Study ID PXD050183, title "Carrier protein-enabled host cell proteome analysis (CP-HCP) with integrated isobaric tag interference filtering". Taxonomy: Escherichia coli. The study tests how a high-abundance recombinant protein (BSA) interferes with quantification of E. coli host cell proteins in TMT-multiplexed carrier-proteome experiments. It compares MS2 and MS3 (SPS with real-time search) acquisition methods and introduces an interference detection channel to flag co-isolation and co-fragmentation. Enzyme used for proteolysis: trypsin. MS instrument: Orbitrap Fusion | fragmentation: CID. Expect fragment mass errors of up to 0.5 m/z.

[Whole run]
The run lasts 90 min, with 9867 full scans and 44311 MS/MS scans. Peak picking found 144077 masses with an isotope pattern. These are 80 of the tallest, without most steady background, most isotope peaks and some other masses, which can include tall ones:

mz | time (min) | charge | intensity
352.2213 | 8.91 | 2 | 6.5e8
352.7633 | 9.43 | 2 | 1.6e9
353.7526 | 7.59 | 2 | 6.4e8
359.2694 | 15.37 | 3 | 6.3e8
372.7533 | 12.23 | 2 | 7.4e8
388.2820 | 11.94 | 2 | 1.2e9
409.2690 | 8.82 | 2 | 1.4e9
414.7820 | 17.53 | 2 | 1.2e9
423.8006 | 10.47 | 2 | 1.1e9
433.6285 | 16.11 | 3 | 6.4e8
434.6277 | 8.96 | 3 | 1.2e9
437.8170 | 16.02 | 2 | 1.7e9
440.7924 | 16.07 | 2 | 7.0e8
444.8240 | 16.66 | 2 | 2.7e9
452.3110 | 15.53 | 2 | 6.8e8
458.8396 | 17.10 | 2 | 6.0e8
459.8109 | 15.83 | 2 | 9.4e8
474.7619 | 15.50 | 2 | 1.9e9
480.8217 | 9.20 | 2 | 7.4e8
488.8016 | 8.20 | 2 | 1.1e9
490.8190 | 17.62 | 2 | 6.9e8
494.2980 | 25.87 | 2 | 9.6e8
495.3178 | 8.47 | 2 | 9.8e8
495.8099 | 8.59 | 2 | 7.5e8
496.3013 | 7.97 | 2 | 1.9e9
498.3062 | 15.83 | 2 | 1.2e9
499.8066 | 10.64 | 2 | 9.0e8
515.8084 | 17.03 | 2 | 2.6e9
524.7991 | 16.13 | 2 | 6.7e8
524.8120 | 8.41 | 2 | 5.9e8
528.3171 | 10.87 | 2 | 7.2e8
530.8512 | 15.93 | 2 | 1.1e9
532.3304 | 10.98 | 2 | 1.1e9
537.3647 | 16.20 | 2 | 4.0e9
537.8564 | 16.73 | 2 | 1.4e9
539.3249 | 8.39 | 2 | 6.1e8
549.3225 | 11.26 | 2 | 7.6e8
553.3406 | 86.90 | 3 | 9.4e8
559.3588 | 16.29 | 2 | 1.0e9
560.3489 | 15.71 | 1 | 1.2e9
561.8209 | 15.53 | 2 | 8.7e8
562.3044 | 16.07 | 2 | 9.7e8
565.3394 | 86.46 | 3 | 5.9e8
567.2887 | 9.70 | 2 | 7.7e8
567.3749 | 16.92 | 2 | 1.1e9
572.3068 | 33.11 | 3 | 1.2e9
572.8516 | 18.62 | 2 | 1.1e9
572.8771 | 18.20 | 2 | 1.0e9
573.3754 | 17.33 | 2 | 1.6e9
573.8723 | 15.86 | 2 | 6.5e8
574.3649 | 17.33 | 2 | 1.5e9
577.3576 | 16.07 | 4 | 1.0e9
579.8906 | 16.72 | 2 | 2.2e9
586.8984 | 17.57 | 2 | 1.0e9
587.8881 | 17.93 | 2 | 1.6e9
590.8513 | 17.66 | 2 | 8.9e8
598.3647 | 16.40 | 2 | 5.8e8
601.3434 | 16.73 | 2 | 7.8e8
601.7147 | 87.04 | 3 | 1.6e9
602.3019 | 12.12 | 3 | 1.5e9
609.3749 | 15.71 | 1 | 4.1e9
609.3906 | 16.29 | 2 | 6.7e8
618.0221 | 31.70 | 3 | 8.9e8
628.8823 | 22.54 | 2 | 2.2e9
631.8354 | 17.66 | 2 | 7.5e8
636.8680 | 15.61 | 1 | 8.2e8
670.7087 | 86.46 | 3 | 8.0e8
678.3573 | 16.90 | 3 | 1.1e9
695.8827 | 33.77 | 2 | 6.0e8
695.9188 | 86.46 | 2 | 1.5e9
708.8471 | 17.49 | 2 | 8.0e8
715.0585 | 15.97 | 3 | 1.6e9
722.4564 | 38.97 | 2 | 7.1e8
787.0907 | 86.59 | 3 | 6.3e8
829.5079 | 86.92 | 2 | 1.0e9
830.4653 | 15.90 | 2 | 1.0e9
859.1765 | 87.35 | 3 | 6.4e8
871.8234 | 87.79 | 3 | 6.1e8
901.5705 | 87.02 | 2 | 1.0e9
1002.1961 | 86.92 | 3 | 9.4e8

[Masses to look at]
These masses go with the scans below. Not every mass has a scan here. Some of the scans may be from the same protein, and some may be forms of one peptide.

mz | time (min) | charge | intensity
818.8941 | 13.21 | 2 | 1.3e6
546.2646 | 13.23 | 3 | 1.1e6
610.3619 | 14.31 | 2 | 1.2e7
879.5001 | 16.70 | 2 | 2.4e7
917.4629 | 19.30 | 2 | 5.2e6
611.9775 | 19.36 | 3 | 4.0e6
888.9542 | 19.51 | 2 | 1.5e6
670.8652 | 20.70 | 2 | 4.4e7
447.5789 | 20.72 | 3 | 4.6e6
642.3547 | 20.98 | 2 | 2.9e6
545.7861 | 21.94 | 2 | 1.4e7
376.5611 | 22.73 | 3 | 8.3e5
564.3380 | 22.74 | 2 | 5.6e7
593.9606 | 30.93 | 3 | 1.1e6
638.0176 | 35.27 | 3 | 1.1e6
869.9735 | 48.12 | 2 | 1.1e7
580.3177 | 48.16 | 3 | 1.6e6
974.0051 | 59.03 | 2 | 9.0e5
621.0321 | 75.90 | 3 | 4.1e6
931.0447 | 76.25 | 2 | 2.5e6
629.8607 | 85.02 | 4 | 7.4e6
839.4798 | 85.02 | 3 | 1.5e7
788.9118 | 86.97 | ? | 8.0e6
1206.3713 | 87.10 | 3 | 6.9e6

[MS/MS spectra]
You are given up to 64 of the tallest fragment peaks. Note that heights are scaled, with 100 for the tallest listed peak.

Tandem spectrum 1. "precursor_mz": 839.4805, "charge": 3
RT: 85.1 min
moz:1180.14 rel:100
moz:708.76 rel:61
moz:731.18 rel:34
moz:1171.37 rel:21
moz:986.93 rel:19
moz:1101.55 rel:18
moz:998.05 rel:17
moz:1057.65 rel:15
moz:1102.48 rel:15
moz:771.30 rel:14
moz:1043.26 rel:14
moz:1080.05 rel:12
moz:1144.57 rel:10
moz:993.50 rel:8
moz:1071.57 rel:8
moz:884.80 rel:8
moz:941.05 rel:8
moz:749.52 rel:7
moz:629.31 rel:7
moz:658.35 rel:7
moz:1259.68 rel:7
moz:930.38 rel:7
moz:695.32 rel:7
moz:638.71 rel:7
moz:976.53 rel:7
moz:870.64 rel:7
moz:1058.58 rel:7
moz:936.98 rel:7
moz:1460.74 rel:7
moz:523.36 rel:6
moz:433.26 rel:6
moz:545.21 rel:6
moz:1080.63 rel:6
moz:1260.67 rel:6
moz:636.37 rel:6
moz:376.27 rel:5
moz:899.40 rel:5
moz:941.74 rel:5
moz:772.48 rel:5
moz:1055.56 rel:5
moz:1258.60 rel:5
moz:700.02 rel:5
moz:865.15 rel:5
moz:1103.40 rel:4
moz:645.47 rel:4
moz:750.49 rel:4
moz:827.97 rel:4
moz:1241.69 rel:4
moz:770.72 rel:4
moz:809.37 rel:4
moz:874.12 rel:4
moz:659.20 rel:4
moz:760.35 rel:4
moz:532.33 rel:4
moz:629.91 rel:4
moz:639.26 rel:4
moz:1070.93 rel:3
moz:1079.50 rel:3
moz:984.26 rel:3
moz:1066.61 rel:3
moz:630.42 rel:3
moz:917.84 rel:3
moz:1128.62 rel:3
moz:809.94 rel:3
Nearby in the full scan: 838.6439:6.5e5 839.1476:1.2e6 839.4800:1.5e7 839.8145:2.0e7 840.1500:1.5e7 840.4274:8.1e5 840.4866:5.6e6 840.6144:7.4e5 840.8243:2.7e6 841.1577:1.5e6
Assigned peaks: y1 376.27 | y2 523.36 | y3 636.37 | y4 749.52 | y6 976.53 | y9 1259.68 | y10^2 708.76 | y12^2 809.37 | y15^2 986.93 | y17^2 1080.05 | b3 545.21 | b4 658.35 | b6 899.40 | b8 1101.55 | b9^2 629.31 | b13^2 827.97 | b15^2 941.05 | y8-H2O 1144.57 | b5 or b12^2 771.30 | b4+i 659.20 | y4+i 750.49 | b8+i 1102.48 | y9+i 1260.67
Match: (+229.16)-EGEIIQSDRPGENILLFK(+229.16)
Match confidence: 99%
Source protein: Lactaldehyde dehydrogenase (aldA, P25553)

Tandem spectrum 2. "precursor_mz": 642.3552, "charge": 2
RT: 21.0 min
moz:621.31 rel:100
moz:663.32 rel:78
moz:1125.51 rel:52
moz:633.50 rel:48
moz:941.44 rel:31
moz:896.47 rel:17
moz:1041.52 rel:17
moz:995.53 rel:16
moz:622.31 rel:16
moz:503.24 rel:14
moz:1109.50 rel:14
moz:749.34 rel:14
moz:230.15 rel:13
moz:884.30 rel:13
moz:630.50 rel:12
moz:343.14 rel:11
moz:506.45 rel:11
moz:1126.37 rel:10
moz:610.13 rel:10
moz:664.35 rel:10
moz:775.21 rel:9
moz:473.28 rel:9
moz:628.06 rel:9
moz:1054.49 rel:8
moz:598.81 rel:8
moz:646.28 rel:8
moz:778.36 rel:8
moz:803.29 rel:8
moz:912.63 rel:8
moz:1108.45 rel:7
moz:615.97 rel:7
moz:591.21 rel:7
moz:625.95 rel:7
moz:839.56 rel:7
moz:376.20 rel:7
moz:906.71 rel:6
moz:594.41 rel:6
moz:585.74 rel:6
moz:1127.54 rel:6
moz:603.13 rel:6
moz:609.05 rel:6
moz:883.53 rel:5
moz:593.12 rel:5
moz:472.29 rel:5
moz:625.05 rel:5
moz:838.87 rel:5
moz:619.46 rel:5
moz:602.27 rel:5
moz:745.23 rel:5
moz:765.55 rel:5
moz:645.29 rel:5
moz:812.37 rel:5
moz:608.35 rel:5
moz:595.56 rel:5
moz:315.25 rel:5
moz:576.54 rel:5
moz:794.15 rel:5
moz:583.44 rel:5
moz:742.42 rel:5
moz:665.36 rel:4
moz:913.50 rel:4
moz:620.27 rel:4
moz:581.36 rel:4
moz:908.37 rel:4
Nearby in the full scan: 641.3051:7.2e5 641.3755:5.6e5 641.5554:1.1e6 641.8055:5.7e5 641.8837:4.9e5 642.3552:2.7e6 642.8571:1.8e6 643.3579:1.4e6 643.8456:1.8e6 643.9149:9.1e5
Assigned peaks: y5 663.32 | y6 778.36 | y7 941.44 | b1 343.14 | b2 506.45 | b3 621.31 | b4 749.34 | b5 896.47 | b6 995.53 | b7 1109.50 | y5-H2O 645.29 | y5-NH3 646.28 | a1 315.25 | precursor-H2O^2 633.50 | b3+i 622.31 | y5+i 664.35
Match: (+229.16)-IYDQFVNR
Match confidence: 99%
Source protein: Lactaldehyde dehydrogenase (aldA, P25553)

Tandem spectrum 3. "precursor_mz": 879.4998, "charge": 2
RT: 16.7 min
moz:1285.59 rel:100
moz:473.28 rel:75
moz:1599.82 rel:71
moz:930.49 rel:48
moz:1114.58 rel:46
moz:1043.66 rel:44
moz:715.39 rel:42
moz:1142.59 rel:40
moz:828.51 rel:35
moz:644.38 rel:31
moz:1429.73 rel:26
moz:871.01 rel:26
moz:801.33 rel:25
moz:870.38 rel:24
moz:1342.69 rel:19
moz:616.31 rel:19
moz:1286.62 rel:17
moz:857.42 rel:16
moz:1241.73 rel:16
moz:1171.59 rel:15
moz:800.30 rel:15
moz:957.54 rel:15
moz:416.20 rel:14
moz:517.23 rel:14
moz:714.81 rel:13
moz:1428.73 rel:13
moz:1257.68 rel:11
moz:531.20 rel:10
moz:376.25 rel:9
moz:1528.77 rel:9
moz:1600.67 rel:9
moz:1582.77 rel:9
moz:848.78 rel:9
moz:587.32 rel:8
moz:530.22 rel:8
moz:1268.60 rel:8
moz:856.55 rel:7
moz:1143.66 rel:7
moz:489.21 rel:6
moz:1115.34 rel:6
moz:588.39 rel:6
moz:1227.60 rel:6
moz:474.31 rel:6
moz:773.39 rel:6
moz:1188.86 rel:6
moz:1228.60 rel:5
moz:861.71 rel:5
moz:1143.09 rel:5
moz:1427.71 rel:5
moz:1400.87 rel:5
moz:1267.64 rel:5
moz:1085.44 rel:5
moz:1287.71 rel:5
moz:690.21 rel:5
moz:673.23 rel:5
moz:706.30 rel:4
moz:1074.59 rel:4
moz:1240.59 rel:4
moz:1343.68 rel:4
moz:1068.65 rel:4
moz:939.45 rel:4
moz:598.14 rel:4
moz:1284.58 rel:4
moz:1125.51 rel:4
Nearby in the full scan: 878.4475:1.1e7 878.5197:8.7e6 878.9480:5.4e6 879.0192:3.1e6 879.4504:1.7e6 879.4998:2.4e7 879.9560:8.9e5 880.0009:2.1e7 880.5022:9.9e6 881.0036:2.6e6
Assigned peaks: y1 376.25 | y2 473.28 | y3 587.32 | y4 644.38 | y5 715.39 | y6 828.51 | y7 957.54 | y8 1085.44 | y9 1142.59 | y10 1241.73 | y11 1342.69 | b2 416.20 | b3 517.23 | b4 616.31 | b5 673.23 | b6 801.33 | b7 930.49 | b8 1043.66 | b9 1114.58 | b10 1171.59 | b11 1285.59 | y7-H2O 939.45 | y8-NH3 1068.65 | y9-NH3 1125.51 | b11-H2O 1267.64 | b11-NH3 1268.60 | a3 489.21 | a6 773.39 | a11 1257.68 | precursor-H2O^2 870.38 | y2+i 474.31 | b11+i 1286.62 | y11+i 1343.68
Match: (+229.16)-GETVGQELAGNPK(+229.16)
Match confidence: 99%
Source protein: Lactaldehyde dehydrogenase (aldA, P25553)

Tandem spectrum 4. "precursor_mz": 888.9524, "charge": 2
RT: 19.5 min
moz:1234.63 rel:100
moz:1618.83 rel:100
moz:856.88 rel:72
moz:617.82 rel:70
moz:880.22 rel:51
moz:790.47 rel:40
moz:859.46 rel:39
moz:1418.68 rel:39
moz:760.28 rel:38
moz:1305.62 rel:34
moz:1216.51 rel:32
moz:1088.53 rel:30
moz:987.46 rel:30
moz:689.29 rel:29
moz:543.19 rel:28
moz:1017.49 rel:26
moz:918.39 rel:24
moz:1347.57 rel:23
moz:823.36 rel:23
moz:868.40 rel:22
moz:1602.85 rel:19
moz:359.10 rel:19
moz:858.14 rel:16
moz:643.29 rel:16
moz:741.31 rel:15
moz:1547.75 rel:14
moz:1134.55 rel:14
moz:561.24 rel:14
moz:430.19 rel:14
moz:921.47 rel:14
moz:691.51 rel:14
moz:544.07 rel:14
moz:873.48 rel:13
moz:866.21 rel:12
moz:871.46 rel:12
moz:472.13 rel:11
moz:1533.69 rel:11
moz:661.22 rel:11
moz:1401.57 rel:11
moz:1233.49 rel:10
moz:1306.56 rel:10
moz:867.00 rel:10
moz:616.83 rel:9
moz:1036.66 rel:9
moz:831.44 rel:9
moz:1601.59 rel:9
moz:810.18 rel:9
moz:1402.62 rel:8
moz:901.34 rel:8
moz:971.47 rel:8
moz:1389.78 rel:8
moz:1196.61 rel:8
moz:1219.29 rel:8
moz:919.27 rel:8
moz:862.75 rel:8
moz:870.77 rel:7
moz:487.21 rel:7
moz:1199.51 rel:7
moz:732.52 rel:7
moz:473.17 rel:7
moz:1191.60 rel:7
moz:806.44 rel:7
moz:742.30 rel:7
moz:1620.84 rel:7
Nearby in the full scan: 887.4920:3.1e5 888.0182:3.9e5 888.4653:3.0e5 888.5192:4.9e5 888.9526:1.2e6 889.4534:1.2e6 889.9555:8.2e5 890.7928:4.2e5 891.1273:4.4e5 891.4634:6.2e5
Assigned peaks: y4 472.13 | y6 643.29 | y7 790.47 | y8 918.39 | y9 1017.49 | y10 1088.53 | y11 1216.51 | y12 1347.57 | y13 1418.68 | b1 359.10 | b2 430.19 | b3 561.24 | b4 689.29 | b5 760.28 | b6 859.46 | b7 987.46 | b8 1134.55 | b9 1191.60 | b10 1305.62 | b13 1602.85 | y8-NH3 901.34 | y11-NH3 1199.51 | y13-NH3 1401.57 | b3-H2O 543.19 | a5 732.52 | a6 831.44 | precursor-H2O^2 880.22 | b3-H2O+i 544.07 | y8+i 919.27 | b10+i 1306.56
Match: (+229.16)-EAMQAVQFGNPAER
Match confidence: 99%
Source protein: Lactaldehyde dehydrogenase (aldA, P25553)

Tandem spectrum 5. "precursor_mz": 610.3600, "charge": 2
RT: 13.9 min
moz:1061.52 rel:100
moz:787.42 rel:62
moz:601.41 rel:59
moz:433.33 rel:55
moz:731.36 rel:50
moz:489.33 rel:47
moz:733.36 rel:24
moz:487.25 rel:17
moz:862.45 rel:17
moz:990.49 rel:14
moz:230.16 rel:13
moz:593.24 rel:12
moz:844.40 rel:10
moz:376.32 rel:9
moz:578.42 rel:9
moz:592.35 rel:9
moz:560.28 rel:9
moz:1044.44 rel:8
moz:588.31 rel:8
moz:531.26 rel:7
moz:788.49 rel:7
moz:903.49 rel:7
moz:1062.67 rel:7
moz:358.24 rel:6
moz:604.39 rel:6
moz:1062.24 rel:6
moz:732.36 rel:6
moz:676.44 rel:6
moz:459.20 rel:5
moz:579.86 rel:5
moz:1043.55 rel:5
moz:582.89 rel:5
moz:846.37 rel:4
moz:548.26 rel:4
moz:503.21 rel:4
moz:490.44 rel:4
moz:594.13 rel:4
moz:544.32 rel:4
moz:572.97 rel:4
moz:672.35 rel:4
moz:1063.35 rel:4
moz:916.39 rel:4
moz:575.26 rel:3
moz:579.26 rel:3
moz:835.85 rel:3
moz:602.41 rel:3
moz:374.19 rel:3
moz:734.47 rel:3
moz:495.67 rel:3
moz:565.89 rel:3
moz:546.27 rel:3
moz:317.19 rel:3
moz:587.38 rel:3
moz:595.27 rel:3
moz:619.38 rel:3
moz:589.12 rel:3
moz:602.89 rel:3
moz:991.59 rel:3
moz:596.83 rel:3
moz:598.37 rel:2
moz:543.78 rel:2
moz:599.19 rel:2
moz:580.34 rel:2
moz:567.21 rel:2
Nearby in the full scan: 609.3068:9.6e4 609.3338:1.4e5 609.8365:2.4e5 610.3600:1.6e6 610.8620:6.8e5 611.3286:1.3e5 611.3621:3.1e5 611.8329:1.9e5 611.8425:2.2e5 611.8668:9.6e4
Assigned peaks: y1 376.32 | y2 433.33 | y3 548.26 | y4 619.38 | y5 676.44 | y6 733.36 | y8 903.49 | b1 317.19 | b2 374.19 | b3 487.25 | b4 544.32 | b6 672.35 | b7 787.42 | b8 844.40 | y3-NH3 531.26 | y6+i 734.47 | b7+i 788.49
Match: (+229.16)-SGIGGADGK(+229.16)
Match confidence: 99%
Source protein: Lactaldehyde dehydrogenase (aldA, P25553)

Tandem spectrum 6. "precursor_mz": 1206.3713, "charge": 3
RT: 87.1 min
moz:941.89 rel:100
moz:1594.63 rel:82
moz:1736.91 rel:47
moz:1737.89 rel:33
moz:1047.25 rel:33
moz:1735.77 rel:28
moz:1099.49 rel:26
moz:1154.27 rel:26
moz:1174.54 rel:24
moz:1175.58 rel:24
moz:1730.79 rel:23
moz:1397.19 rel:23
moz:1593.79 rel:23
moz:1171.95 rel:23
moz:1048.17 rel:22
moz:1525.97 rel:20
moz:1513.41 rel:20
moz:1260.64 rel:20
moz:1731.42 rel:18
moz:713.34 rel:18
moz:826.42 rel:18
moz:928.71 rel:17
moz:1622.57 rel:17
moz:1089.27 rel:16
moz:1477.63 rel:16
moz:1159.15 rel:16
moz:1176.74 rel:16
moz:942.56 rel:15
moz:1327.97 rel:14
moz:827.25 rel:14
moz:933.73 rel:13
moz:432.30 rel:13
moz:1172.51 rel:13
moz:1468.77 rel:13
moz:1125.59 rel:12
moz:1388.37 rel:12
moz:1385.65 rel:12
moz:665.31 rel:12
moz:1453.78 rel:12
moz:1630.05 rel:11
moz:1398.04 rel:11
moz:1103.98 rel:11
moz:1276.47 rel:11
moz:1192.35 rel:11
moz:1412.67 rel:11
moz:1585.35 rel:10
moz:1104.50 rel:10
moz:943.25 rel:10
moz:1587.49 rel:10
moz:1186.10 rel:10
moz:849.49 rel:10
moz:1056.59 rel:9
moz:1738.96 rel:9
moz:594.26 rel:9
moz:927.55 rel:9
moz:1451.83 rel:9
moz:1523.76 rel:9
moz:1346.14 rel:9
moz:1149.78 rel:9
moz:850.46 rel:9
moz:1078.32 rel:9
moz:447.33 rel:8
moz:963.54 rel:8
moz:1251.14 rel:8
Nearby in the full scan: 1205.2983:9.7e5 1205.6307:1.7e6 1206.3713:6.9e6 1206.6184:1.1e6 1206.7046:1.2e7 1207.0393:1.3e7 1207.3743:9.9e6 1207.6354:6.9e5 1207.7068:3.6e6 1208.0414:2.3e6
Assigned peaks: y2 447.33 | y3 594.26 | y4 665.31 | y6 849.49 | y7 963.54 | y9 1174.54 | y14 1735.77 | y15^2 1047.25 | y16^2 1103.98 | y19^2 1260.64 | y21^2 1346.14 | y26^2 1593.79 | b2 432.30 | b5 713.34 | b6 826.42 | b7 927.55 | b14^2 941.89 | b18^2 1171.95 | b21^2 1327.97 | b17-H2O^2 1089.27
Match: (+229.16)-MAPALLTGNTIVIK(+229.16)PSEFTPNNAIAFAK(+229.16)
Match confidence: 99%
Source protein: Lactaldehyde dehydrogenase (aldA, P25553)

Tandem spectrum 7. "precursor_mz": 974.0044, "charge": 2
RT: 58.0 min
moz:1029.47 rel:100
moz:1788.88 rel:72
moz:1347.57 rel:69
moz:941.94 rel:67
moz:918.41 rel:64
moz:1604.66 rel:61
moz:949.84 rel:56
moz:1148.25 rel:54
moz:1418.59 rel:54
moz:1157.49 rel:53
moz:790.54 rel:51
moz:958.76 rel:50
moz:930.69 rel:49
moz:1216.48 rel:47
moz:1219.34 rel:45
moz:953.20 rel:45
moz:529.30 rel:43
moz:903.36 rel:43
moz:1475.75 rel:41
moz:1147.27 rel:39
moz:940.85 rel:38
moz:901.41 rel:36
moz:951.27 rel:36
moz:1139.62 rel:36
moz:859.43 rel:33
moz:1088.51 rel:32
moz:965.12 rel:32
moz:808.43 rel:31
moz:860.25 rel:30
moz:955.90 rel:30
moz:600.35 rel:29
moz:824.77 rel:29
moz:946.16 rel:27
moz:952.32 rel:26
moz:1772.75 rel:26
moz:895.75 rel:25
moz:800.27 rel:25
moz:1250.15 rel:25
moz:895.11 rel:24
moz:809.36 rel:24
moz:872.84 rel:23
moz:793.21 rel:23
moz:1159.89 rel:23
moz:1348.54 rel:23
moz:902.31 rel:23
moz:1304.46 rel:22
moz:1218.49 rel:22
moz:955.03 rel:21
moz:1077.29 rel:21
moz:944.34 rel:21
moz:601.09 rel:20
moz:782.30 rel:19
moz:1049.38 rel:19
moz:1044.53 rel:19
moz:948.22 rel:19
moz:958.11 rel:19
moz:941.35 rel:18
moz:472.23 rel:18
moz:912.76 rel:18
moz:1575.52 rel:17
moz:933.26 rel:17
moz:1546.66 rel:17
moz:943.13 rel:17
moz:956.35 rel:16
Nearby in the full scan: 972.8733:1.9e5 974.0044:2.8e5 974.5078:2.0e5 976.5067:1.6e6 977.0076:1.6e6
Compared with scan 4, the neutral mass is about 170.10 Da heavier. Shared peaks include scan 4's y4, y8, y10, y11, y12 and y13. Moved by the same mass: scan 4's b1 to 529.30 (b3 here), b2 to 600.35 (b4 here), b4 to 859.43 (b6 here), b6 to 1029.47 (b8 here), b7 to 1157.49 (b9 here).
Assigned peaks: y4 472.23 | y8 918.41 | y10 1088.51 | y11 1216.48 | y12 1347.57 | y13 1418.59 | y15 1604.66 | b3 529.30 | b4 600.35 | b6 859.43 | b8 1029.47 | b9 1157.49 | b12 1475.75 | b15 1772.75 | precursor-H2O^2 965.12 | y12+i 1348.54
Match: (+229.16)-LGEAMQAVQFGNPAER
Match confidence: 99%
Source protein: Lactaldehyde dehydrogenase (aldA, P25553)

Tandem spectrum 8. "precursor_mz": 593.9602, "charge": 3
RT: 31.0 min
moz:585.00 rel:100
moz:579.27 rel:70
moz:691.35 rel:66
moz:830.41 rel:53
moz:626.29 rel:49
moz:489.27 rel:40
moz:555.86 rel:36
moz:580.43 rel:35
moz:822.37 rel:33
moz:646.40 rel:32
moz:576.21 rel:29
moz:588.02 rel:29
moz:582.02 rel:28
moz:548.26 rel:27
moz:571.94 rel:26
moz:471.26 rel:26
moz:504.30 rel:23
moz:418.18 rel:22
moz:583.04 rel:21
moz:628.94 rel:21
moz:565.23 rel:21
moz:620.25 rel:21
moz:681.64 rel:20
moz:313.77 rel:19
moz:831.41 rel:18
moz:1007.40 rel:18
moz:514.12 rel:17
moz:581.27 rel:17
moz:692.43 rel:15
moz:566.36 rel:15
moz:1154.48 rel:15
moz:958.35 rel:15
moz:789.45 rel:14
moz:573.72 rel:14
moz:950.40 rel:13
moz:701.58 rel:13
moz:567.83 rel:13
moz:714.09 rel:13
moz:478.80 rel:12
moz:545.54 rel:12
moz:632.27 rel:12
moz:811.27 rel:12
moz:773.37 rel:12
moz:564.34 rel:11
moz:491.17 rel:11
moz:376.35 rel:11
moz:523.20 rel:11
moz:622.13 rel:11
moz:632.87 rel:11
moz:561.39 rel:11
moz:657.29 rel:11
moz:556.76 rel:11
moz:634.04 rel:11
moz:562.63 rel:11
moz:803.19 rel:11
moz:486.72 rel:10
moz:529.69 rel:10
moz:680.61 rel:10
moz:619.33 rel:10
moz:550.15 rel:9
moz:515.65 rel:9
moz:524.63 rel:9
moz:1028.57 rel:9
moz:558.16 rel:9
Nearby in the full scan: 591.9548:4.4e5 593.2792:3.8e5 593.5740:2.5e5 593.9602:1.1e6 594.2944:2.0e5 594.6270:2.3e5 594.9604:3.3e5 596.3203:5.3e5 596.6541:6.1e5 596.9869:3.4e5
Assigned peaks: y3 418.18 | y4 489.27 | y5 626.29 | y5^2 313.77 | y6 773.37 | y7 830.41 | y8 958.35 | y9^2 545.54 | b2 491.17 | b3 620.25 | b4 691.35 | b5 822.37 | b6 950.40 | b7 1007.40 | b7^2 504.30 | b8 1154.48 | b9^2 646.40 | precursor-H2O^3 588.02 | b4+i 692.43 | y7+i 831.41
Match: (+229.16)-NFEAMQGFHAGWR
Match confidence: 99%
Source protein: Lactaldehyde dehydrogenase (aldA, P25553)

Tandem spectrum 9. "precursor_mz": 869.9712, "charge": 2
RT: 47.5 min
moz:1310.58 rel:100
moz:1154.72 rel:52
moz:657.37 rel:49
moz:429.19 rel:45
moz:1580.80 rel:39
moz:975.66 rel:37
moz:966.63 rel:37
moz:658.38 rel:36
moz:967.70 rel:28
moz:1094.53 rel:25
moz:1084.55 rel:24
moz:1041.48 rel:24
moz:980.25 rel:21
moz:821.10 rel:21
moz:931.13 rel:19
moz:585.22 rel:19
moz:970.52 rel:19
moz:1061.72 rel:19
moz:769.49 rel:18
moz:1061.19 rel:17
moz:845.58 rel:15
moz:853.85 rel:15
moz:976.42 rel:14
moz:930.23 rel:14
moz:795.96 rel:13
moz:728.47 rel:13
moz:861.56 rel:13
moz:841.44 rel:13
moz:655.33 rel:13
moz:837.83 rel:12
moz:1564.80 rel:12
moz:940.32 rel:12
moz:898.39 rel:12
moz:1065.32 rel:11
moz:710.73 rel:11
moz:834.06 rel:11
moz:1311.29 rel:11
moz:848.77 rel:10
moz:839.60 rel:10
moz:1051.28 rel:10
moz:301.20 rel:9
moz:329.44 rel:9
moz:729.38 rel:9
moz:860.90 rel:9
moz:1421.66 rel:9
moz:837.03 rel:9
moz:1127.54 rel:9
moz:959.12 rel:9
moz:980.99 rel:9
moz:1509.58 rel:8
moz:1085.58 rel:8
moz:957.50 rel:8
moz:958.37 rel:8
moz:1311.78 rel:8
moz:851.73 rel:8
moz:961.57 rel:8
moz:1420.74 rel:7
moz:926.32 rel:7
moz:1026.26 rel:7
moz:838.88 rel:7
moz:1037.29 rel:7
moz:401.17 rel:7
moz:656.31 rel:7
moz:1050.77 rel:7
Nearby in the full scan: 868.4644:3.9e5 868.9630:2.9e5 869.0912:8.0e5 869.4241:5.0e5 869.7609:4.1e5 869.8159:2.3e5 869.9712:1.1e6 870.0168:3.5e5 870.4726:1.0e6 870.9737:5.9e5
Assigned peaks: y5 585.22 | y7 769.49 | y8 898.39 | y9 1084.55 | y11 1310.58 | b1 301.20 | b2 429.19 | b4 655.33 | b5 841.44 | b6 970.52 | b7 1041.48 | b8 1154.72 | b12 1564.80 | y12-H2O 1420.74 | y12-NH3 1421.66 | a2 401.17 | precursor-H2O^2 860.90 | y9+i 1085.58
Match: (+229.16)-AQPEWEALPAIER
Match confidence: 99%
Source protein: Lactaldehyde dehydrogenase (aldA, P25553)

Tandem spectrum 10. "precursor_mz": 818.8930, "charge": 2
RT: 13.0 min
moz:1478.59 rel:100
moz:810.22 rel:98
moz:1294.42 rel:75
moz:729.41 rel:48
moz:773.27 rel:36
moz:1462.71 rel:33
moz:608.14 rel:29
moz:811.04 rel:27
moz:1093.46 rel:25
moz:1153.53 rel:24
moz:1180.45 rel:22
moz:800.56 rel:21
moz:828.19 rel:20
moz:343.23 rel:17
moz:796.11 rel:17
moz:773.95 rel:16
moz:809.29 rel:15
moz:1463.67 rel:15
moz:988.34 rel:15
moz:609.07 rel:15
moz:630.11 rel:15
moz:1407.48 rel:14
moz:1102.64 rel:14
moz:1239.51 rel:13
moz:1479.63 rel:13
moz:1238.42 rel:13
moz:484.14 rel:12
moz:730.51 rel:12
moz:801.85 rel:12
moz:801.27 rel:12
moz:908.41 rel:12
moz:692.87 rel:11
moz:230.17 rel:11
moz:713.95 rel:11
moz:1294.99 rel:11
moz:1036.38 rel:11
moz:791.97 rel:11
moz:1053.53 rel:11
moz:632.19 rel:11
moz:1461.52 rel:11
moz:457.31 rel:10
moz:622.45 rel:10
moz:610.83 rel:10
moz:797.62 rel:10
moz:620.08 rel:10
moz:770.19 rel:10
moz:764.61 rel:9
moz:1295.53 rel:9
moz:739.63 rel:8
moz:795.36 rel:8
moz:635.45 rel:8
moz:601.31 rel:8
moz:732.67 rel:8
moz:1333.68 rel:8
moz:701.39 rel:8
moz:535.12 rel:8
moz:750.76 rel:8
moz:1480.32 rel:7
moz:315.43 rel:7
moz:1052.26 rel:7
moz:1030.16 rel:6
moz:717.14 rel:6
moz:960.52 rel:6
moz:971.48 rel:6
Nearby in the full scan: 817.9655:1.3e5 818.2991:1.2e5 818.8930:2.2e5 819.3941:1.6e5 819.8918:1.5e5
Assigned peaks: y4 535.12 | y6 809.29 | y7 908.41 | y8 1036.38 | y9 1093.46 | y10 1180.45 | y11 1294.42 | b1 343.23 | b2 457.31 | b4 601.31 | b5 729.41 | b8 1102.64 | b10 1333.68 | b11 1462.71 | y5-NH3 632.19 | b7-NH3 971.48 | a1 315.43 | a5 701.39 | a7 960.52 | precursor-H2O^2 810.22 | b5+i 730.51 | b11+i 1463.67
Match: (+229.16)-INSGQVC(+57.02)NC(+57.02)AER
Match confidence: 99%
Source protein: Lactaldehyde dehydrogenase (aldA, P25553)

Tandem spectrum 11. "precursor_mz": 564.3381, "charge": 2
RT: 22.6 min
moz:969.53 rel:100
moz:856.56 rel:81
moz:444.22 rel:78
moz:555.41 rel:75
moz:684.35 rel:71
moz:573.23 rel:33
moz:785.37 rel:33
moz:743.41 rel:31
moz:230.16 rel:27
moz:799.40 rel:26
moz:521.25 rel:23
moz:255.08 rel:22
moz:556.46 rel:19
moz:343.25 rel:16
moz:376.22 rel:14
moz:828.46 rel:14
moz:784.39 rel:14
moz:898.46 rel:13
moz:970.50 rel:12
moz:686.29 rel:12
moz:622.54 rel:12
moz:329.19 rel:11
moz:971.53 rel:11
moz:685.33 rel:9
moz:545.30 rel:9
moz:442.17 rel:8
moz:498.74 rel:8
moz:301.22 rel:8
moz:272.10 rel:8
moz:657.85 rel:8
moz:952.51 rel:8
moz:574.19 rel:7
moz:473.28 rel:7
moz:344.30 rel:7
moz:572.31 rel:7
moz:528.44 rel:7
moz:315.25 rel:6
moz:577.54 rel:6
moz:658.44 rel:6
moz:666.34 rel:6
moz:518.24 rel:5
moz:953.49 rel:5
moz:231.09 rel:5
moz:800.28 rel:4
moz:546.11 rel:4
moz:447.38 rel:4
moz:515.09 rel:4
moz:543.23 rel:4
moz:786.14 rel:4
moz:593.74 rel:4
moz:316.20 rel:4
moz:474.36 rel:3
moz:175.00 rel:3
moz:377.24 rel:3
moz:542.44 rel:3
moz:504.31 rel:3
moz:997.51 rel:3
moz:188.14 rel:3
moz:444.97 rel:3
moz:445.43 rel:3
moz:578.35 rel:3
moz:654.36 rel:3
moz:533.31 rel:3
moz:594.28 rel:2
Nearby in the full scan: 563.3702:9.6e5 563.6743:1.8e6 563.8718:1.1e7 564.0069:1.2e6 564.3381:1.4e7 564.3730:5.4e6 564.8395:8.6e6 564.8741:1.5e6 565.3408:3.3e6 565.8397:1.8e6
Assigned peaks: y1 175.00 | y2 272.10 | y4 442.17 | y6 684.35 | y7 799.40 | b1 329.19 | b2 444.22 | b3 573.23 | b4 686.29 | b5 743.41 | b6 856.56 | b7 953.49 | y2-NH3 255.08 | y6-H2O 666.34 | a1 301.22 | a3 545.30 | a4 658.44 | a6 828.46 | b3+i 574.19 | y6+i 685.33 | y7+i 800.28
Match: (+229.16)-VDEIGLPR
Match confidence: 99%
Source protein: Lactaldehyde dehydrogenase (aldA, P25553)

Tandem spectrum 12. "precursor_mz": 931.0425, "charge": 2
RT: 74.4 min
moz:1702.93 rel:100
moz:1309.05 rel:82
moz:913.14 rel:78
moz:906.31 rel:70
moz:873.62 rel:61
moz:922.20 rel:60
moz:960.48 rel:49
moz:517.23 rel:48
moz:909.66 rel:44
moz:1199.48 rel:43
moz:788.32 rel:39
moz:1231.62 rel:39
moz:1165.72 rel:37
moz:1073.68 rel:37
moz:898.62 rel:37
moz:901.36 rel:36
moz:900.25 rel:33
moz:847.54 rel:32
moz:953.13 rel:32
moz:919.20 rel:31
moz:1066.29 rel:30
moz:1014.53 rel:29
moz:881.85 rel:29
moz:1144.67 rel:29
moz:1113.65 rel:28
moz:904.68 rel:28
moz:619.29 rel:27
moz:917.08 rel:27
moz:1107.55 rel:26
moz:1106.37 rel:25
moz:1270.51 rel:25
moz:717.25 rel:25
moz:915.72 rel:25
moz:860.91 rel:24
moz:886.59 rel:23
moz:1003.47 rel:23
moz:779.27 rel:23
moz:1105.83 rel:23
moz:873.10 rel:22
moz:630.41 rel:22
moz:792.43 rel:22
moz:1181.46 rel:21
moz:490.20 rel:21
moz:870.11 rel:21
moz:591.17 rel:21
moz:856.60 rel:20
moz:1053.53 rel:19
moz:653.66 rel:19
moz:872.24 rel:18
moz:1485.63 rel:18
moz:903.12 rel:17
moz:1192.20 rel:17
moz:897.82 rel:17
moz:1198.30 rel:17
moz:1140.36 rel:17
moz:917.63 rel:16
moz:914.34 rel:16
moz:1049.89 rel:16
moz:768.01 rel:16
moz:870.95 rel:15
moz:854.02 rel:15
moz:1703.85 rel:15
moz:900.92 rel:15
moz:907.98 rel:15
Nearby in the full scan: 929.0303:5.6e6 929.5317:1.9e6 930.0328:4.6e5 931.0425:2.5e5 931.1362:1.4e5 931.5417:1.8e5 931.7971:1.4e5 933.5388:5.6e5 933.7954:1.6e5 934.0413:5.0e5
Assigned peaks: y3 490.20 | y4 619.29 | y6 847.54 | y7 960.48 | y8 1073.68 | y9 1144.67 | y10 1231.62 | b3 517.23 | b4 630.41 | b5 717.25 | b6 788.32 | b7 901.36 | b8 1014.53 | b9 1113.65 | b13 1485.63 | precursor-H2O^2 922.20
Match: (+229.16)-ASEISALIVEEGGK(+229.16)
Match confidence: 99%
Source protein: Lactaldehyde dehydrogenase (aldA, P25553)

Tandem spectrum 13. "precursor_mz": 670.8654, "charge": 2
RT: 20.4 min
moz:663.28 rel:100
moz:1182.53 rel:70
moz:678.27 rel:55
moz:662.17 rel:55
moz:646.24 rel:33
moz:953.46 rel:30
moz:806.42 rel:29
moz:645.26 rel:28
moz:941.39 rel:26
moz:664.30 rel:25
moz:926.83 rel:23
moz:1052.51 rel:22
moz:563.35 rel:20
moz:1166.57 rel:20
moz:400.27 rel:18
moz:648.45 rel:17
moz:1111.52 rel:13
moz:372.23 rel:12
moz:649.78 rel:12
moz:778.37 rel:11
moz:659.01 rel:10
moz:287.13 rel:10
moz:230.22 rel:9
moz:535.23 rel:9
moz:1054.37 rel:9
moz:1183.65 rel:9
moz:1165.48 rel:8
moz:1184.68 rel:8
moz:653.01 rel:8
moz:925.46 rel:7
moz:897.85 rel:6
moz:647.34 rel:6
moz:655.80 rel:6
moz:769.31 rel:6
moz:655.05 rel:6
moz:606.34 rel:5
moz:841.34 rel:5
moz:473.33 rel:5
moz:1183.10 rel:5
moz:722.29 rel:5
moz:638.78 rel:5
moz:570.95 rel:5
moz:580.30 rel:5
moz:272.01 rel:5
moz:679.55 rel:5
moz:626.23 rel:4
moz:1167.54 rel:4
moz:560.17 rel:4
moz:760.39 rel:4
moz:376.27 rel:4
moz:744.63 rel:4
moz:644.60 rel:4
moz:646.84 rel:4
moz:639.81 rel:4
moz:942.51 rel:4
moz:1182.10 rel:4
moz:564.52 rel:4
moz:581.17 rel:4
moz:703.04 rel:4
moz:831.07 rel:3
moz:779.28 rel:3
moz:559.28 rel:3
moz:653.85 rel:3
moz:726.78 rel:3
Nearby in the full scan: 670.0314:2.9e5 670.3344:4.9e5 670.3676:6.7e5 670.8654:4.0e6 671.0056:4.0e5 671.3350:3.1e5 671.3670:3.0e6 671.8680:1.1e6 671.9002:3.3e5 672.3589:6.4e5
Against scan 2, this peptide measures about 57.02 Da heavier. Shared peaks include that scan's y5, y6 and y7. Moved by the same mass: that scan's b1 to 400.27 (b2 here), b2 to 563.35 (b3 here), b3 to 678.27 (b4 here), b4 to 806.42 (b5 here), b5 to 953.46 (b6 here).
Assigned peaks: y4 535.23 | y5 663.28 | y6 778.37 | y7 941.39 | y8 1054.37 | b1 287.13 | b2 400.27 | b3 563.35 | b4 678.27 | b5 806.42 | b6 953.46 | b7 1052.51 | b8 1166.57 | y2-NH3 272.01 | y5-H2O 645.26 | y5-NH3 646.24 | y6-H2O 760.39 | a2 372.23 | a6 925.46 | precursor-H2O^2 662.17 | b3+i 564.52 | y5+i 664.30 | y6+i 779.28 | y7+i 942.51 | b8+i 1167.54
Match: (+229.16)-GIYDQFVNR
Match confidence: 99%
Source protein: Lactaldehyde dehydrogenase (aldA, P25553)

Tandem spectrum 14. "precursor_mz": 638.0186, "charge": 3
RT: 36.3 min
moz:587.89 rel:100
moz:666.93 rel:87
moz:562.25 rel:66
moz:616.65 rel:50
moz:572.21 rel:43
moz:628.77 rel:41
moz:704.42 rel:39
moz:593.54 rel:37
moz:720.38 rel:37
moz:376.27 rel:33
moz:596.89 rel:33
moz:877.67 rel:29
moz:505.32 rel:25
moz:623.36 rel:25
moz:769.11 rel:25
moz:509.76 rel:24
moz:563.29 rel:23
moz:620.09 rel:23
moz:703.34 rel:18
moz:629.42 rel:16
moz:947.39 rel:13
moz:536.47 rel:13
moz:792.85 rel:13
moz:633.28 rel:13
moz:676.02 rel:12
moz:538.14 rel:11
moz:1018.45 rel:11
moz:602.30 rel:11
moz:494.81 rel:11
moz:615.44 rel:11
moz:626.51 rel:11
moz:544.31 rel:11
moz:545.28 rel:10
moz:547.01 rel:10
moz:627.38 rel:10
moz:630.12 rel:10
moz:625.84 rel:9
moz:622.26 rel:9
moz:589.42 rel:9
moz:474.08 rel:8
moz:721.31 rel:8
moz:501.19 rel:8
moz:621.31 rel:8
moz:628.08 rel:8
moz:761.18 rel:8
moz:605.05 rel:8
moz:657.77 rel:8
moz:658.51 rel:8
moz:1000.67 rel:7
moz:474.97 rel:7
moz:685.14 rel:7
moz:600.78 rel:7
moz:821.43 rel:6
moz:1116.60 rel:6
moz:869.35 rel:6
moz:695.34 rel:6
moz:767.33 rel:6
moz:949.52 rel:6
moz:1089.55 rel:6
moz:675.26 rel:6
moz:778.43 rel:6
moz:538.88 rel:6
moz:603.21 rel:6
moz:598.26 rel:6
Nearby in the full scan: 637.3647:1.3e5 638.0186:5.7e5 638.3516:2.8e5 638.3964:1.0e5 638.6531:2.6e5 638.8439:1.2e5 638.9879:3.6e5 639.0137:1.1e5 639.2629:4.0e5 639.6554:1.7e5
Assigned peaks: y1 376.27 | y2 505.32 | y3 562.25 | y4 633.28 | y5 720.38 | y10^2 598.26 | y14^2 792.85 | b7 949.52 | b10^2 596.89 | b12^2 676.02 | b13^2 704.42 | b14^2 769.11 | y3-H2O 544.31 | y4-H2O 615.44 | y5-NH3 703.34 | y10-H2O^2 589.42 | b8-H2O^2 494.81 | b10-H2O^2 587.89 | b12-H2O^2 666.93 | b13-H2O^2 695.34 | y3+i 563.29 | y5+i 721.31
Match: (+229.16)-VAMVSMTGSVSAGEK(+229.16)
Match confidence: 99%
Source protein: Lactaldehyde dehydrogenase (aldA, P25553)

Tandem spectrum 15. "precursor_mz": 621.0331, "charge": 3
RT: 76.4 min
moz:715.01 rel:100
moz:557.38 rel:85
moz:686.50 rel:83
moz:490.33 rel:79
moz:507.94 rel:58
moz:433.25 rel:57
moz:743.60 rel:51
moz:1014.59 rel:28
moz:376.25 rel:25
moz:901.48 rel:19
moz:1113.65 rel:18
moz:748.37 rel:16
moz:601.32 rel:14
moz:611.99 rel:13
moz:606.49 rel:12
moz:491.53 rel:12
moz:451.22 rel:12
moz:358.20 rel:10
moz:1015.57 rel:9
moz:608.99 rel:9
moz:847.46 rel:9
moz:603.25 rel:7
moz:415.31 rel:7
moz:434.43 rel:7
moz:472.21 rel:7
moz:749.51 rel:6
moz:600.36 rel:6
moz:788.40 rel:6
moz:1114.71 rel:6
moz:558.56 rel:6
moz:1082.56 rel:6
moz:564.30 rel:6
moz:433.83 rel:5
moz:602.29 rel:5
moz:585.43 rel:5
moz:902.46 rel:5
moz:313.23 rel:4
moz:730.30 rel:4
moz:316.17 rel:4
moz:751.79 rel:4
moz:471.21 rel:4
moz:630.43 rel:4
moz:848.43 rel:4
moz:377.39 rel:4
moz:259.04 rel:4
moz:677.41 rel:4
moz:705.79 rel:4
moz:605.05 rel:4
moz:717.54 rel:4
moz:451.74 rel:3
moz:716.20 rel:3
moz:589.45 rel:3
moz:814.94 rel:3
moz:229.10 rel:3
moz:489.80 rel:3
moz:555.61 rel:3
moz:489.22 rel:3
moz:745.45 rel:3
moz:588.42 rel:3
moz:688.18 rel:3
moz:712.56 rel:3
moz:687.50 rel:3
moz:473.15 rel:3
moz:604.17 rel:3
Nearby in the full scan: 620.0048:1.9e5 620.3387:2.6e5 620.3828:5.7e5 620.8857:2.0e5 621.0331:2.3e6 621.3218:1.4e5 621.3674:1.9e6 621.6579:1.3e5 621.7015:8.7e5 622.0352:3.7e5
Same neutral mass as scan 12, in a different charge state, but 2 min later. The peaks in common include that scan's b4, b6, b7, b8, b9, y3 and y6.
Assigned peaks: y1 376.25 | y2 433.25 | y3 490.33 | y5 748.37 | y6 847.46 | b4 630.43 | b6 788.40 | b7 901.48 | b7^2 451.22 | b8 1014.59 | b8^2 507.94 | b9 1113.65 | b9^2 557.38 | b11^2 686.50 | b12^2 715.01 | b13^2 743.60 | y1-H2O 358.20 | y2-H2O 415.31 | y4-H2O 601.32 | a3 489.22 | y1+i 377.39 | y3+i 491.53 | y5+i 749.51 | y6+i 848.43 | b7+i 902.46 | b8+i 1015.57 | b9+i 1114.71
Match: (+229.16)-ASEISALIVEEGGK(+229.16)
Match confidence: 99%
Source protein: Lactaldehyde dehydrogenase (aldA, P25553)

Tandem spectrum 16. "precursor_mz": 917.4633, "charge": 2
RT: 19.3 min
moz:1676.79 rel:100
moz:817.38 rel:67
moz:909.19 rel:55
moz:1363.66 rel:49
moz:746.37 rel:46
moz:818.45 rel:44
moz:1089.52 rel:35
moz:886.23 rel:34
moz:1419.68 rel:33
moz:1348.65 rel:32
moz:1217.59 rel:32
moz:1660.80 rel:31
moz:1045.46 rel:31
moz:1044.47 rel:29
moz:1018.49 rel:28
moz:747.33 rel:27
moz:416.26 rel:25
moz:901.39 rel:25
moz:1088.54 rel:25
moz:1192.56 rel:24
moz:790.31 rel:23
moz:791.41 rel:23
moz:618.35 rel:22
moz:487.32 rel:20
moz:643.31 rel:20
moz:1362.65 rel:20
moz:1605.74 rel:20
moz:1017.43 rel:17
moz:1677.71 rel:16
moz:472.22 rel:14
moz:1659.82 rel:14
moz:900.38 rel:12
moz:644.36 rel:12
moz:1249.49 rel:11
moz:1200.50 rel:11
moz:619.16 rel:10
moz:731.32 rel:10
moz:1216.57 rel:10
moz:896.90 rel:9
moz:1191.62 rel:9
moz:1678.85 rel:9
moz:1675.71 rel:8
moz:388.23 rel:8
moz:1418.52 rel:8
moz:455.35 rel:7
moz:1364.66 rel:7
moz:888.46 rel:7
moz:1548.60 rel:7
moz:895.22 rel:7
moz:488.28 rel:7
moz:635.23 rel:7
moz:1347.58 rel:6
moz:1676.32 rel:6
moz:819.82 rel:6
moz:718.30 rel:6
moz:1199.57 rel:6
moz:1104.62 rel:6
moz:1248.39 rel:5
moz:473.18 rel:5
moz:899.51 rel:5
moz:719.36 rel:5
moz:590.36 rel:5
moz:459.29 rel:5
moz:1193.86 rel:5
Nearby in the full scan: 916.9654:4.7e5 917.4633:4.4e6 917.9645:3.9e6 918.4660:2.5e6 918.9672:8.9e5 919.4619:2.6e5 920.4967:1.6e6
Compared with scan 4, the neutral mass is about 57.02 Da heavier. The peaks in common include scan 4's y4, y6, y7, y9, y10, y11 and y12. Moved by the same mass: scan 4's b1 to 416.26 (b2 here), b2 to 487.32 (b3 here), b3 to 618.35 (b4 here), b4 to 746.37 (b5 here), b5 to 817.38 (b6 here).
Assigned peaks: y4 472.22 | y6 643.31 | y7 790.31 | y9 1017.43 | y10 1088.54 | y11 1216.57 | y12 1347.58 | b2 416.26 | b3 487.32 | b4 618.35 | b5 746.37 | b6 817.38 | b8 1044.47 | b9 1191.62 | b11 1362.65 | b14 1659.82 | y4-NH3 455.35 | y8-H2O 900.38 | y8-NH3 901.39 | y11-NH3 1199.57 | b7-NH3 899.51 | a2 388.23 | a3 459.29 | a4 590.36 | a5 718.30 | a7 888.46 | y4+i 473.18 | b3+i 488.28 | b4+i 619.16 | b5+i 747.33 | b6+i 818.45
Match: (+229.16)-GEAMQAVQFGNPAER
Match confidence: 99%
Source protein: Lactaldehyde dehydrogenase (aldA, P25553)

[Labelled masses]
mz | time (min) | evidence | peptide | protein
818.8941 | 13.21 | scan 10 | (+229.16)-INSGQVC(+57.02)NC(+57.02)AER | aldA
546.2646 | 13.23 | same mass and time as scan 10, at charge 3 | (+229.16)-INSGQVC(+57.02)NC(+57.02)AER | aldA
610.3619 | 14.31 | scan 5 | (+229.16)-SGIGGADGK(+229.16) | aldA
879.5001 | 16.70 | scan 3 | (+229.16)-GETVGQELAGNPK(+229.16) | aldA
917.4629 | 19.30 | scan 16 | (+229.16)-GEAMQAVQFGNPAER | aldA
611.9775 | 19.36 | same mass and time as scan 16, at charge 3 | (+229.16)-GEAMQAVQFGNPAER | aldA
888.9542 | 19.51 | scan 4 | (+229.16)-EAMQAVQFGNPAER | aldA
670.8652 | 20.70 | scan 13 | (+229.16)-GIYDQFVNR | aldA
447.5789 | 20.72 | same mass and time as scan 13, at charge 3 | (+229.16)-GIYDQFVNR | aldA
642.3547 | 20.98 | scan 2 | (+229.16)-IYDQFVNR | aldA
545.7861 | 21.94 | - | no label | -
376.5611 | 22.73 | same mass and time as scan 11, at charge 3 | (+229.16)-VDEIGLPR | aldA
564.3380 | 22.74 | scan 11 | (+229.16)-VDEIGLPR | aldA
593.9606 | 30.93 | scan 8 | (+229.16)-NFEAMQGFHAGWR | aldA
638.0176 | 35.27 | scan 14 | (+229.16)-VAMVSMTGSVSAGEK(+229.16) | aldA
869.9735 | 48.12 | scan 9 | (+229.16)-AQPEWEALPAIER | aldA
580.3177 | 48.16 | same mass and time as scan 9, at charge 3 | (+229.16)-AQPEWEALPAIER | aldA
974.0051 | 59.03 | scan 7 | (+229.16)-LGEAMQAVQFGNPAER | aldA
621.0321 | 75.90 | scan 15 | (+229.16)-ASEISALIVEEGGK(+229.16) | aldA
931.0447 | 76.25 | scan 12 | (+229.16)-ASEISALIVEEGGK(+229.16) | aldA
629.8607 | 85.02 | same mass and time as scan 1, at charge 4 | (+229.16)-EGEIIQSDRPGENILLFK(+229.16) | aldA
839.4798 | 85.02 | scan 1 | (+229.16)-EGEIIQSDRPGENILLFK(+229.16) | aldA
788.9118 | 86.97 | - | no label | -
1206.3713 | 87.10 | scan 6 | (+229.16)-MAPALLTGNTIVIK(+229.16)PSEFTPNNAIAFAK(+229.16) | aldA

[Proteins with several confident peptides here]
- Scans 1, 2, 3, 4, 5, 6, 7, 8, 9, 10, 11, 12, 13, 14, 15 and 16: 15 peptides of Lactaldehyde dehydrogenase (aldA, P25553). These scans cover residues 56-68, 83-96, 123-140, 163-190, 192-199, 209-236, 279-290, 296-320, 441-453 and 455-463 of its 479 residues.